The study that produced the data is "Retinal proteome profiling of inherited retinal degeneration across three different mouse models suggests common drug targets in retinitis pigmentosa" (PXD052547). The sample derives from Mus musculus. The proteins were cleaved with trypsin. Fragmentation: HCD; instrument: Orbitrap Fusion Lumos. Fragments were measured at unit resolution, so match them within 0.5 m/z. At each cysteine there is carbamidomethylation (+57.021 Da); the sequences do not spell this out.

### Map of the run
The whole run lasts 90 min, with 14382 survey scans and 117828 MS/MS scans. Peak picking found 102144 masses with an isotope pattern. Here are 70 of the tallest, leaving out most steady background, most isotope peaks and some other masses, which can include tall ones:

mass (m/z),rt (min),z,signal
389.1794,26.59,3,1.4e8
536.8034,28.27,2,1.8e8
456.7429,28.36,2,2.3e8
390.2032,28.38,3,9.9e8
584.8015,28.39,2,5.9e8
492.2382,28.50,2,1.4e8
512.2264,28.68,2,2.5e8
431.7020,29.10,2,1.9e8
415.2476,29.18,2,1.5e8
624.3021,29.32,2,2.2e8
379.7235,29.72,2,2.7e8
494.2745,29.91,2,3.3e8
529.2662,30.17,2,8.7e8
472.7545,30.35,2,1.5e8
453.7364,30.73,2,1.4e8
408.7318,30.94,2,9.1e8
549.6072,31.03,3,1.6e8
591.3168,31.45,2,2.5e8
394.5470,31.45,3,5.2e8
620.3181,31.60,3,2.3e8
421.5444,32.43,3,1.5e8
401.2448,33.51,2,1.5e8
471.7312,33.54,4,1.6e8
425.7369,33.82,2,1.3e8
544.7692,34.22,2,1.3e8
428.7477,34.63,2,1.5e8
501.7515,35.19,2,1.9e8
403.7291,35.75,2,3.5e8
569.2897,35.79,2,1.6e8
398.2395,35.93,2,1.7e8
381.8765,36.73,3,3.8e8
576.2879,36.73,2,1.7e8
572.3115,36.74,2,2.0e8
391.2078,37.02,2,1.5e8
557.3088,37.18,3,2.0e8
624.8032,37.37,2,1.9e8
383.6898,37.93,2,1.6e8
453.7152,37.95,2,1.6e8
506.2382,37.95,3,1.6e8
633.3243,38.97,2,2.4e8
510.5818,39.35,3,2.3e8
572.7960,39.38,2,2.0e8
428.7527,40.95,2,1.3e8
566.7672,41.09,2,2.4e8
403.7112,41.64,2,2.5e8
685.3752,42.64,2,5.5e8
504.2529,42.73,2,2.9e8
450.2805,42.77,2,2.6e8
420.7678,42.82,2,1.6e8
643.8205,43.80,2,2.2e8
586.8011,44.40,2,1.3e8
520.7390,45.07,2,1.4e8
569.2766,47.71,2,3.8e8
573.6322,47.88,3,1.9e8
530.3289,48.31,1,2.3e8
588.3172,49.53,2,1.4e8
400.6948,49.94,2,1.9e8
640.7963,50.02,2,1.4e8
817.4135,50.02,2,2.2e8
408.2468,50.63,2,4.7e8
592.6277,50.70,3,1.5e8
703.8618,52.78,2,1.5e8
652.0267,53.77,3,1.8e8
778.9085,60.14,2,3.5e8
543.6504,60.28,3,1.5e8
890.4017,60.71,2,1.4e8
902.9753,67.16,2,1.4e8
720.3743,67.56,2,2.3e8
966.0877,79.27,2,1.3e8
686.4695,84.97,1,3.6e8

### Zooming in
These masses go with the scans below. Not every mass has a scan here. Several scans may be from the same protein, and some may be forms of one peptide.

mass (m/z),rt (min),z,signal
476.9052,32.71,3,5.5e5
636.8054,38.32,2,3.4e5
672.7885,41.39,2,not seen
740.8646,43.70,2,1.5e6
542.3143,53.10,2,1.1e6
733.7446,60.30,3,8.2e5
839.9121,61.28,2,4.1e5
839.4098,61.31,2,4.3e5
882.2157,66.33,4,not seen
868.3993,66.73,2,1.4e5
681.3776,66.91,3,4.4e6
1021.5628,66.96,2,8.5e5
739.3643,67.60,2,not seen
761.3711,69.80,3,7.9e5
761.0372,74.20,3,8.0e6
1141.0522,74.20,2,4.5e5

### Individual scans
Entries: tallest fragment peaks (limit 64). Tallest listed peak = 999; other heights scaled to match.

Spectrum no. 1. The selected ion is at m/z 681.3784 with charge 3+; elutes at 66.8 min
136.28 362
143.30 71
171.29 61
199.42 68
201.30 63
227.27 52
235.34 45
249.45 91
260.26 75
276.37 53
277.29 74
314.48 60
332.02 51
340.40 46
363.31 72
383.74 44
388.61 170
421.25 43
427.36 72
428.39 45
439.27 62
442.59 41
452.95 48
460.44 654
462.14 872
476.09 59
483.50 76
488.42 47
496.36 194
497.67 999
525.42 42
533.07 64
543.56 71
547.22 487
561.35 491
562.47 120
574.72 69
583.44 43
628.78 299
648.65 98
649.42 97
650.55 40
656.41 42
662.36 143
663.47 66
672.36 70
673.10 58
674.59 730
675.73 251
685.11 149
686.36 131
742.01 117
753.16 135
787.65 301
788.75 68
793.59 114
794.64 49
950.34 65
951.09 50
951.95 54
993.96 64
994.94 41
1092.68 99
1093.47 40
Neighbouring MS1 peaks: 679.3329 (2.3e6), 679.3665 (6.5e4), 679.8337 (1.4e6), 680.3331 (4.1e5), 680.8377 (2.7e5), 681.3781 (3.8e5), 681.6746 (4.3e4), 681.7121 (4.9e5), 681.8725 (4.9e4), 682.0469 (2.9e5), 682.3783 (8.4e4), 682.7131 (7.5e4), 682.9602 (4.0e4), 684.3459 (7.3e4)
Annotation:
276.37 → y2 +EK
363.31 → y3 +S
460.44 → y4 +P
561.35 → y5 +T
674.59 → y6 +I
787.65 → y7 +L
525.42 → y9++ +VY
496.36 → b4
793.59 → b7 +PSL
462.14 → b8++ +E
497.67 → b9++ +A
1092.68 → b10 +V
547.22 → b10++
628.78 → b11++ +Y
685.11 → b12++ +L
656.41 → y6-H2O
662.36 → b6-H2O
136.28 → imm Y
562.47 → y5 M+1
788.75 → y7 M+1
794.64 → b7 M+1
First choice: REPLPSLEAVYLITPSEK
Match confidence: 0.99
From: Syntaxin-binding protein 1 (Stxbp1, O08599)

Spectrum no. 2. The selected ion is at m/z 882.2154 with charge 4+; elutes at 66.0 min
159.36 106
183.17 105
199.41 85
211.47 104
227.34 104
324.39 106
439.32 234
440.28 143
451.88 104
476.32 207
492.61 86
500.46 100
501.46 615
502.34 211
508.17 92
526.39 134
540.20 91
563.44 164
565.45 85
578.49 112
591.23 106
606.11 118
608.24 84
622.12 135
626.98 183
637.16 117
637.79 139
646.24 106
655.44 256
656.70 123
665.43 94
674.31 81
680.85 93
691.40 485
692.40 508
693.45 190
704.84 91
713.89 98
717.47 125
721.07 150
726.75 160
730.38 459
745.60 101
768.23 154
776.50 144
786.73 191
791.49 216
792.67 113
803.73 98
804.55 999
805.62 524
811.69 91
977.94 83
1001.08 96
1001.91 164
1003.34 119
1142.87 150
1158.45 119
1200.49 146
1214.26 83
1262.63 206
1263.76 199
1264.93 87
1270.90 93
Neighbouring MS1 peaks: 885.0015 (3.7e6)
Annotation:
476.32 → y4
591.23 → y5 +D
692.40 → y6 +T
791.49 → y7 +V
501.46 → y9++ +PI
1270.90 → y12 +LGV
227.34 → b2 +LI
563.44 → b5 +QHA
691.40 → b6 +Q
804.55 → b7 +I
622.12 → b11++
665.43 → b12++ +S
786.73 → b14++ +EI
1262.63 → b23++
776.50 → a7
693.45 → y6 M+1
792.67 → y7 M+1
805.62 → b7 M+1
First choice: LIQHAQIPPEDSEIITNM(ox)AHLGVPIVTDSTLR selected as M+1
Match confidence: 0.75
Also possible: LIQHAQIPPEDSEIITN(deam)M(ox)AHLGVPIVTDSTLR (0.10)
From: Syntaxin-binding protein 1 (Stxbp1, O08599)

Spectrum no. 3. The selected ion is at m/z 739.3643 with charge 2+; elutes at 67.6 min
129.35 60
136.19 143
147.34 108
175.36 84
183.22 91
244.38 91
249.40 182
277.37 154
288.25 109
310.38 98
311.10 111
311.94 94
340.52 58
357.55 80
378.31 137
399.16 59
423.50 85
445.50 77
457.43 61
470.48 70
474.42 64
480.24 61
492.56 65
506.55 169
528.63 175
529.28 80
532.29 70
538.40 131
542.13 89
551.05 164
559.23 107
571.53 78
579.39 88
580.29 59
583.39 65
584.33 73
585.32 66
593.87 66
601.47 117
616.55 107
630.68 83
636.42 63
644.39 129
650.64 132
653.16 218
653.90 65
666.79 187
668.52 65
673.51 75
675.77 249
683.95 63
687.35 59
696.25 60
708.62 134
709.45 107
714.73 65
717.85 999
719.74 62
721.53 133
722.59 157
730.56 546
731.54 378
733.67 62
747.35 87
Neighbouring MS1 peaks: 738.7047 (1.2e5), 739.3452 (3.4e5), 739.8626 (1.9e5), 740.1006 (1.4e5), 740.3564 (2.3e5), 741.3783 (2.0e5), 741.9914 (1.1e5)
Annotation:
175.36 → y1 +R
288.25 → y2 +L
532.29 → y4 +MI
747.35 → y6 +SQ
583.39 → b5-NH3
730.56 → parent-H2O++
First choice: QDLQDMSQMILR
Match confidence: 0.95
From: Protein-arginine deiminase type-2 (Padi2, Q08642)

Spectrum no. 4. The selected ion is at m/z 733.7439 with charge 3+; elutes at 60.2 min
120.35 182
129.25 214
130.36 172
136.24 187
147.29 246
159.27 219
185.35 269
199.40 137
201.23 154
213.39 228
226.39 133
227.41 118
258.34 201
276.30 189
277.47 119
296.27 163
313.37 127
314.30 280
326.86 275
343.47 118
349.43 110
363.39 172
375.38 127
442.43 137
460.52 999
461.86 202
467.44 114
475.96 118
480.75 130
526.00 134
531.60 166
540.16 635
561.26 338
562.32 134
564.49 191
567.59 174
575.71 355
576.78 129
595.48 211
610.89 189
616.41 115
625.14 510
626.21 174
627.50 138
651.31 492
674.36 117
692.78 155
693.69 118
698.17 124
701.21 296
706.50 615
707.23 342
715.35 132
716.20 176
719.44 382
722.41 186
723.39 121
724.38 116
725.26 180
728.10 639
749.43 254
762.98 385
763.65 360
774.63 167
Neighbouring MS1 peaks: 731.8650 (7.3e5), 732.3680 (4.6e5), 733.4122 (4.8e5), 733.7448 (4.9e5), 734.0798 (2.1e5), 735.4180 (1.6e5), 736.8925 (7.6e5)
Annotation:
147.29 → y1 +K
276.30 → y2 +E
363.39 → y3 +S
460.52 → y4 +P
561.26 → y5 +T
674.36 → y6 +I
313.37 → b2 +RR
326.86 → b5++ +EPL
749.43 → b6 +P
375.38 → b6++
540.16 → b9++ +SLE
575.71 → b10++ +A
625.14 → b11++ +V
706.50 → b12++ +Y
762.98 → b13++ +L
296.27 → b2-NH3
129.25 → a1 or y1-H2O
136.24 → imm Y
562.32 → y5 M+1
First choice: RREPLPSLEAVYLITPSEK selected as M+1
Match confidence: 0.90
From: Syntaxin-binding protein 1 (Stxbp1, O08599)

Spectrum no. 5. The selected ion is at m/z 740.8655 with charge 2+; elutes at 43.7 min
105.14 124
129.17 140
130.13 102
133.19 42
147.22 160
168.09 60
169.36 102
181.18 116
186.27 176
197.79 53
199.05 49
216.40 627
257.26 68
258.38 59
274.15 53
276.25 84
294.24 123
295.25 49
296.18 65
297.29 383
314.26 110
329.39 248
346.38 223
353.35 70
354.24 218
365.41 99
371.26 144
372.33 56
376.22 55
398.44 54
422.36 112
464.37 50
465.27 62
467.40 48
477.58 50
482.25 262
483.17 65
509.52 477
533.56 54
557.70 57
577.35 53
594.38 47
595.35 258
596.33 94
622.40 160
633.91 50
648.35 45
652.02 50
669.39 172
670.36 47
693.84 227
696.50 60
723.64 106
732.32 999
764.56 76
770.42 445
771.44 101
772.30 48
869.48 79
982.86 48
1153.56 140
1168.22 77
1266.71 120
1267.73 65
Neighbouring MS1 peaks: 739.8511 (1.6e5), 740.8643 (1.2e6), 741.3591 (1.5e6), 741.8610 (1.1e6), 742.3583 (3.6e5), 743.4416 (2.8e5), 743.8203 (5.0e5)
Annotation:
147.22 → y1 +K
294.24 → y2 +F
365.41 → y3 +A
422.36 → y4 +G
509.52 → y5 +S
669.39 → y6 +C
770.42 → y7 +T
869.48 → y8 +V
648.35 → y12++
186.27 → b2 +QG
314.26 → b3 +Q
371.26 → b4 +G
129.17 → y1-H2O
276.25 → y2-H2O
168.09 → b2-H2O
296.18 → b3-H2O
297.29 → b3-NH3
353.35 → b4-H2O
354.24 → b4-NH3
482.25 → b5-NH3
594.38 → b6-H2O
595.35 → b6-NH3
732.32 → parent-H2O++
483.17 → b5-NH3 M+1
596.33 → b6-NH3 M+1
670.36 → y6 M+1
771.44 → y7 M+1
First choice: QGQGQLVTCSGAFK
Match confidence: 0.99
From: DNA damage-binding protein 1 (Ddb1, Q3U1J4)

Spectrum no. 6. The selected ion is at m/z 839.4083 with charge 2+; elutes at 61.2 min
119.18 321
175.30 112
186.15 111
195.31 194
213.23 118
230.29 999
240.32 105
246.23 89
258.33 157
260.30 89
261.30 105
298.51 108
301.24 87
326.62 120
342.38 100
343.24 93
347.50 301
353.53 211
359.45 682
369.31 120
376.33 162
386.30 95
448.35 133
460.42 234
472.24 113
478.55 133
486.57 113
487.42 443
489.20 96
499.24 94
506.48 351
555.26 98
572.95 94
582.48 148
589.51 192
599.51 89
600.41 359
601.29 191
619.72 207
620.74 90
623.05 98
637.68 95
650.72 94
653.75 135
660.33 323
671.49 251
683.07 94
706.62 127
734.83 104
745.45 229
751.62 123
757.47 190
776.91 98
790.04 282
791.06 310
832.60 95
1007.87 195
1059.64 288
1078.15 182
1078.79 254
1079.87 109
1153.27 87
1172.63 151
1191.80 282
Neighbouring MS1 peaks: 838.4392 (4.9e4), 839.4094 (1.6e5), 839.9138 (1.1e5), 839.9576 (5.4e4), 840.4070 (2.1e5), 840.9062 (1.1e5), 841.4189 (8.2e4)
Annotation:
175.30 → y1 +R
246.23 → y2 +A
347.50 → y3 +T
460.42 → y4 +L
589.51 → y5 +E
1007.87 → y9
1078.79 → y10 +A
1191.80 → y11 +L
230.29 → b2 +TQ
359.45 → b3 +E
487.42 → b4 +Q
600.41 → b5 +L
671.49 → b6 +A
213.23 → b2-NH3
342.38 → b3-NH3
582.48 → b5-H2O
660.33 → y6 or y12++
1079.87 → y10 M+1
First choice: TQEQLASEMAELTAR
Match confidence: 0.99
From: Moesin (Msn, P26041)

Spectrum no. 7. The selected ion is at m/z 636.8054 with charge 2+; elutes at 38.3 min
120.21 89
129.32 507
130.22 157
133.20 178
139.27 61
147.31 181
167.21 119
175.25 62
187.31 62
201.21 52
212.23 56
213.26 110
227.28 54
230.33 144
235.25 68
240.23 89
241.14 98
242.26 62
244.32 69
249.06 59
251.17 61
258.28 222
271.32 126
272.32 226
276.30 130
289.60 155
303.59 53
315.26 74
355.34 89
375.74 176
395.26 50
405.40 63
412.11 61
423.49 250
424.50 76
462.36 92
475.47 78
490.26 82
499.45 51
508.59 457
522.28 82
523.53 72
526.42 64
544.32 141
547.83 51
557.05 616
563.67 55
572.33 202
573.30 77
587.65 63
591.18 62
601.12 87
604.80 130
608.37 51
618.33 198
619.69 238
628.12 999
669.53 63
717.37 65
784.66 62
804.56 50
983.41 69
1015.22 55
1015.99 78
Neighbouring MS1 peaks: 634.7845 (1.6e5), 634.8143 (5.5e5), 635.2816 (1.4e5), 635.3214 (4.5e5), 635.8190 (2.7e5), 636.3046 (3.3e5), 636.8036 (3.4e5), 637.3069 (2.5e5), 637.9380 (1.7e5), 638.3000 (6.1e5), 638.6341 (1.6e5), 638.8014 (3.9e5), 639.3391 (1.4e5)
Annotation:
175.25 → y1 +R
490.26 → y4 +DSL
618.33 → y5 +Q
804.56 → y7 +SV
508.59 → y10++ +PGG
557.05 → y11++ +P
258.28 → b2 +CP
355.34 → b3 +P
271.32 → y2-NH3
240.23 → b2-H2O
133.20 → a1
230.33 → a2
628.12 → parent-H2O++
First choice: CPPGGSVQDSLR
Match confidence: 0.99
From: Retinal guanylyl cyclase 1 (Gucy2e, P52785)

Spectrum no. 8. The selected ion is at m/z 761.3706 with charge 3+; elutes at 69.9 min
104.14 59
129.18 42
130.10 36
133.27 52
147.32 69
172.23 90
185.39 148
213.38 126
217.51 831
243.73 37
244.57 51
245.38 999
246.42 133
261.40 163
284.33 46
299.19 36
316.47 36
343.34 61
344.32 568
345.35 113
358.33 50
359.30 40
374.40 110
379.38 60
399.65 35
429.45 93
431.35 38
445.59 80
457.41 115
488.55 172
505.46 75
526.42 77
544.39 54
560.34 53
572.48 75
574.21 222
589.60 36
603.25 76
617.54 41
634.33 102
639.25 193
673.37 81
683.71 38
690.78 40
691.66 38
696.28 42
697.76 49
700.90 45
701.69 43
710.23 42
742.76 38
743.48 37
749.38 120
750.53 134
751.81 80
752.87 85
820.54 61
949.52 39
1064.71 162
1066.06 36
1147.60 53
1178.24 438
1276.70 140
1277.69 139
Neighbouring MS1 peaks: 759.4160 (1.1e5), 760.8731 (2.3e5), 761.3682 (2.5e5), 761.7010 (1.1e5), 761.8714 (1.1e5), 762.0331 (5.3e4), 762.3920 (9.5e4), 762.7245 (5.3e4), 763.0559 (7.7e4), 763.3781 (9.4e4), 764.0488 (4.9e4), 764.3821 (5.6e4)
Annotation:
147.32 → y1 +K
488.55 → y4 +ELV
750.53 → y6 +FN(deam)
574.21 → y10++
697.76 → y12++ +SC
379.38 → b4
526.42 → b5 +F
673.37 → b6 +F
445.59 → b8++ +TD
617.54 → b11++ +SCP
129.18 → y1-H2O
First choice: AAHVFFTDSCPDALFN(deam)ELVK
Match confidence: 0.80
Also possible: AAHVFFTDSCPDALFNELVK selected as M+1 (0.05)
From: Syntaxin-binding protein 1 (Stxbp1, O08599)

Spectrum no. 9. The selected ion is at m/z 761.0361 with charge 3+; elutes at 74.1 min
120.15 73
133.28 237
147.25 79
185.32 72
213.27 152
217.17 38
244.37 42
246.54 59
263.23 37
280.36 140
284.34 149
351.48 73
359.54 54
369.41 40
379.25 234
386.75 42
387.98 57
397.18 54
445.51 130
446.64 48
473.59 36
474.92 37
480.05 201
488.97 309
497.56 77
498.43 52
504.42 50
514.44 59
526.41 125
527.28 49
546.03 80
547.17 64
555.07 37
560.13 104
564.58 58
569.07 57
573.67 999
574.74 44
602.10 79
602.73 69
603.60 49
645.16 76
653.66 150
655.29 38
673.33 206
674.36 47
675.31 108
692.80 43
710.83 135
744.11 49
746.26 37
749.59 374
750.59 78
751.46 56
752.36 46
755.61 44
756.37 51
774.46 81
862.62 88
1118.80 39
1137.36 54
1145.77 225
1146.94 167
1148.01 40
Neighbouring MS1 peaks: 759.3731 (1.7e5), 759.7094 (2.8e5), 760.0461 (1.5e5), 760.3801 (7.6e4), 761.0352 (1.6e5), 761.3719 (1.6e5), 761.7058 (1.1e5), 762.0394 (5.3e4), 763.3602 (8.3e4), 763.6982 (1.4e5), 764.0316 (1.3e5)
Annotation:
147.25 → y1 +K
749.59 → y6
862.62 → y7 +L
1145.77 → y10 +PDA
573.67 → y10++
653.66 → y11++ +C
280.36 → b3 +AAH
379.25 → b4 +V
526.41 → b5 +F
673.33 → b6 +F
774.46 → b7 +T
445.51 → b8++ +D
488.97 → b9++ +S
569.07 → b10++ +C
480.05 → b9-H2O++
560.13 → b10-H2O++
120.15 → imm F
527.28 → b5 M+1
674.36 → b6 M+1
750.59 → y6 M+1
1146.94 → y10 M+1
First choice: AAHVFFTDSCPDALFNELVK
Match confidence: 0.99
From: Syntaxin-binding protein 1 (Stxbp1, O08599)

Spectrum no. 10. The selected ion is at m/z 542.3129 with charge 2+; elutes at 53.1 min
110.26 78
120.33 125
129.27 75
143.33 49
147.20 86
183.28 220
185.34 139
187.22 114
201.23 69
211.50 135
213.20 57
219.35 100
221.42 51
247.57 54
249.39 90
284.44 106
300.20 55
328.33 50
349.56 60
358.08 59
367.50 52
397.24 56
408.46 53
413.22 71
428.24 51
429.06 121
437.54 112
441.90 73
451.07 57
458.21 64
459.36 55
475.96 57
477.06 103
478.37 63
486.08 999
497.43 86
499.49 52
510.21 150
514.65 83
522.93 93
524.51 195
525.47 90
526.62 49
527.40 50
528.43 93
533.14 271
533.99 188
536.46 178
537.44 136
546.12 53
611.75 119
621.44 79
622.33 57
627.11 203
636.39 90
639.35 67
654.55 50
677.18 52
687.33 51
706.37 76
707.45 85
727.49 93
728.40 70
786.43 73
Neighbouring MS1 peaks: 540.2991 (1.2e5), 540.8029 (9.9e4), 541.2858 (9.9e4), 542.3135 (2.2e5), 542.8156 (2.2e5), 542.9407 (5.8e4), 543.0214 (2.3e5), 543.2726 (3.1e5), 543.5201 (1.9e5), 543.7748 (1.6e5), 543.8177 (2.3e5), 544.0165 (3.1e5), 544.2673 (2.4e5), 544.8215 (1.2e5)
Annotation:
147.20 → y1 +K
284.44 → y2 +H
437.54 → y7++
486.08 → y8++ +P
211.50 → b2 +LP
129.27 → y1-H2O
183.28 → a2
110.26 → imm H
120.33 → imm F
First choice: LPSFELLHK
Match confidence: 0.98
From: DNA damage-binding protein 1 (Ddb1, Q3U1J4)

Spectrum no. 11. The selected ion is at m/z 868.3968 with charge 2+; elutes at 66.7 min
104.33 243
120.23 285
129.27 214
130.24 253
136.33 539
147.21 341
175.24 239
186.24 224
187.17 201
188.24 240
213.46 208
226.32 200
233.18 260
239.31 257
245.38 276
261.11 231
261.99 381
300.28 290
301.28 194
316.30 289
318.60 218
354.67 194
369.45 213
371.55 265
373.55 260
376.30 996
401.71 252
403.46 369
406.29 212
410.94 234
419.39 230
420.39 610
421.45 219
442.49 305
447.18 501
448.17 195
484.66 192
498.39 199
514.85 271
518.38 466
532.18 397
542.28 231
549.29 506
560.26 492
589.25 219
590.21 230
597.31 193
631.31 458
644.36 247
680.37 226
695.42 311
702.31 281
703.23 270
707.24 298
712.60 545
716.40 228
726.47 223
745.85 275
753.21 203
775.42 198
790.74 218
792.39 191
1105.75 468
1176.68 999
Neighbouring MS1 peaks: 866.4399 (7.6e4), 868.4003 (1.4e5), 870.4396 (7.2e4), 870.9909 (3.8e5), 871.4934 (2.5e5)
Annotation:
147.21 → y1 +K
420.39 → y3 +CL
549.29 → y4 +E
792.39 → y6 +QD
1105.75 → y9 +ALE
1176.68 → y10 +A
261.11 → b2 +ME
376.30 → b3 +D
447.18 → b4 +A
560.26 → b5 +L
631.31 → b6 +A
702.31 → b7 +A
775.42 → y6-NH3
542.28 → b5-H2O
233.18 → a2
421.45 → y3 M+1
448.17 → b4 M+1
First choice: MEDALAALEQDECLK
Match confidence: 0.99
From: Lengsin (Lgsn, Q8CIX8)

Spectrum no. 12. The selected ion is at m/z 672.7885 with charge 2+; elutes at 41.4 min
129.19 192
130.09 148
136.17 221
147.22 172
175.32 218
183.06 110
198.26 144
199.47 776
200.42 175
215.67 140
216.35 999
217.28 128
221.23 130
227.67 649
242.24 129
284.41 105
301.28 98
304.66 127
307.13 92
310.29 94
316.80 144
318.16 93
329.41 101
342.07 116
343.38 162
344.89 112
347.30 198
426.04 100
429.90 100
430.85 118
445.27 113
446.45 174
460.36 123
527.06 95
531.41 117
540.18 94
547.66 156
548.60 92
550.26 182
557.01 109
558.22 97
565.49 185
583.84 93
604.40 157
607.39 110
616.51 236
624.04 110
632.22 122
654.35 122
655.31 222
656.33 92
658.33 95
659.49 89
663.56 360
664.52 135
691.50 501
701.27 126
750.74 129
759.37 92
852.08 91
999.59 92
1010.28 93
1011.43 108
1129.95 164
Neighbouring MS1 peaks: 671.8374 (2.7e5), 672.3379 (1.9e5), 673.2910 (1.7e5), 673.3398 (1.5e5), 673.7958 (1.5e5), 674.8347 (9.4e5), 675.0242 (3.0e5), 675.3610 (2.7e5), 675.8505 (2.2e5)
Annotation:
175.32 → y1 +R
460.36 → y4 +GVE
604.40 → y6 +GS
691.50 → y7 +S
565.49 → y10++ +MFC
216.35 → b2 +TN
347.30 → b3 +M
654.35 → b5 +FC
198.26 → b2-H2O
329.41 → b3-H2O
663.56 → parent-H2O++
First choice: TNMFCSGSGVER
Match confidence: 0.99
From: Lengsin (Lgsn, Q8CIX8)

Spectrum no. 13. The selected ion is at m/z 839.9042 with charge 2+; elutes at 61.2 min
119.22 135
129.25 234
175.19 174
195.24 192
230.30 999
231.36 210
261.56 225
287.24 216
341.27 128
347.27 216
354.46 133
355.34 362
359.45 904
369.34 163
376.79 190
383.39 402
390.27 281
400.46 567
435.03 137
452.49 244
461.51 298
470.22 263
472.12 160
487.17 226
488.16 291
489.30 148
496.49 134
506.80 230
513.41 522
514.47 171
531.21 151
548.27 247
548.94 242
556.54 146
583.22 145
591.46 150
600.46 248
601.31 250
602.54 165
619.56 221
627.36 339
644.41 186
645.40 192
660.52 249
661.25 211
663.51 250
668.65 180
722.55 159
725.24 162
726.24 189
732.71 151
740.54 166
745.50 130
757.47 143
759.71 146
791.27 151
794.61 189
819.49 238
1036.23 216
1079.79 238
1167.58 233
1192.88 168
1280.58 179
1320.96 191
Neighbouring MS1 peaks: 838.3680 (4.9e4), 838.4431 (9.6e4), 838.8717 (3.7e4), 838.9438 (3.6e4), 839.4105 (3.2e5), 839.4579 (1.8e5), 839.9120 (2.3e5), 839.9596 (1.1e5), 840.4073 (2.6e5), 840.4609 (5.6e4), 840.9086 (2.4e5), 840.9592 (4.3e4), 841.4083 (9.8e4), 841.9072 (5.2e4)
Against scan 6, this peptide measures about 0.99 Da heavier. The peaks in common include scan 6's b2, b3, y1 and y3.
Annotation:
175.19 → y1 +R
347.27 → y3 +TA
660.52 → y6 +AEL
1320.96 → y12
661.25 → y12++
230.30 → b2 +TQ
359.45 → b3 +E
488.16 → b4 +Q(deam)
601.31 → b5 +L
341.27 → b3-H2O
470.22 → b4-H2O
644.41 → a6
First choice: TQEQ(deam)LASEMAELTAR
Match confidence: 0.55
From: Moesin (Msn, P26041), if the peptide is right

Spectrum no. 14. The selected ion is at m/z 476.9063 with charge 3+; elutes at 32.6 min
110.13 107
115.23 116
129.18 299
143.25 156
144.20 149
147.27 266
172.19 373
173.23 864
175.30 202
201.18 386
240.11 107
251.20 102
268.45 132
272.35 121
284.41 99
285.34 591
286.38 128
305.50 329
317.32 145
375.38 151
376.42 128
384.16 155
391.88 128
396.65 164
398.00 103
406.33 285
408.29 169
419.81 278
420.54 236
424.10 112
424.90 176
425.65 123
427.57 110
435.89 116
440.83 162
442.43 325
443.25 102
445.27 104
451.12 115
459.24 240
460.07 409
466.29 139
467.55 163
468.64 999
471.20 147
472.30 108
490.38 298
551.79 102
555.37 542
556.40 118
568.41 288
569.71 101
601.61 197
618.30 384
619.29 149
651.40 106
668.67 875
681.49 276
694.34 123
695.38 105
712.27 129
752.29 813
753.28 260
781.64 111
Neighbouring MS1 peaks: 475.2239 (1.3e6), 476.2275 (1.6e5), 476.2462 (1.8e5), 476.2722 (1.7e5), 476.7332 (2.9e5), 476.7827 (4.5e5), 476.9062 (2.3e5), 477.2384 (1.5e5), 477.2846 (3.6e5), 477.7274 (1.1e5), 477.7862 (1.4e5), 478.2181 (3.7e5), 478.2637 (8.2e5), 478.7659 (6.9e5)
Against scan 7, the neutral mass is about 156.10 Da heavier. Recurring here: that scan's y1, y4 and y5.
Annotation:
175.30 → y1 +R
375.38 → y3 +SL
490.38 → y4 +D
618.30 → y5 +Q
460.07 → y9++
317.32 → b2 +RC
568.41 → b5 +PPG
406.33 → b8++ +GSV
129.18 → a1
471.20 → parent-H2O+++
619.29 → y5 M+1
First choice: RCPPGGSVQDSLR
Match confidence: 0.99
From: Retinal guanylyl cyclase 1 (Gucy2e, P52785)

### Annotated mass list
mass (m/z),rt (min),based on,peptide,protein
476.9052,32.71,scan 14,RCPPGGSVQDSLR,Gucy2e
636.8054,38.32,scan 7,CPPGGSVQDSLR,Gucy2e
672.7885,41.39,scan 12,TNMFCSGSGVER,Lgsn
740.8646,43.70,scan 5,QGQGQLVTCSGAFK,Ddb1
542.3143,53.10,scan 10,LPSFELLHK,Ddb1
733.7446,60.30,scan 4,RREPLPSLEAVYLITPSEK selected as M+1,Stxbp1
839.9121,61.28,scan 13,TQEQ(deam)LASEMAELTAR (uncertain),"Msn, if the peptide is right"
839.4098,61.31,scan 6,TQEQLASEMAELTAR,Msn
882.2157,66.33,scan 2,LIQHAQIPPEDSEIITNM(ox)AHLGVPIVTDSTLR selected as M+1 (modification uncertain),Stxbp1
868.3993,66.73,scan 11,MEDALAALEQDECLK,Lgsn
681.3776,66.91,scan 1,REPLPSLEAVYLITPSEK,Stxbp1
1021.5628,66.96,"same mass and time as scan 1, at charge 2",REPLPSLEAVYLITPSEK,Stxbp1
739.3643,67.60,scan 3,QDLQDMSQMILR,Padi2
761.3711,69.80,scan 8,AAHVFFTDSCPDALFN(deam)ELVK (uncertain),Stxbp1
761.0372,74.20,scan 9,AAHVFFTDSCPDALFNELVK,Stxbp1
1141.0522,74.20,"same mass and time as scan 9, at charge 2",AAHVFFTDSCPDALFNELVK,Stxbp1

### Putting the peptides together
- Scans 1, 2, 4, 8 and 9: 4 peptides of Syntaxin-binding protein 1 (Stxbp1, O08599). These scans cover residues 64-82, 101-120 and 426-457 of its 594 residues.
- Scans 5 and 10: 2 peptides of DNA damage-binding protein 1 (Ddb1, Q3U1J4). These scans cover residues 370-383 and 571-579 of its 1140 residues.
- Scans 7 and 14: 2 peptides of Retinal guanylyl cyclase 1 (Gucy2e, P52785). These scans cover residues 317-329 of its 1108 residues.
- Scans 11 and 12: 2 peptides of Lengsin (Lgsn, Q8CIX8). These scans cover residues 379-390 and 513-527 of its 563 residues.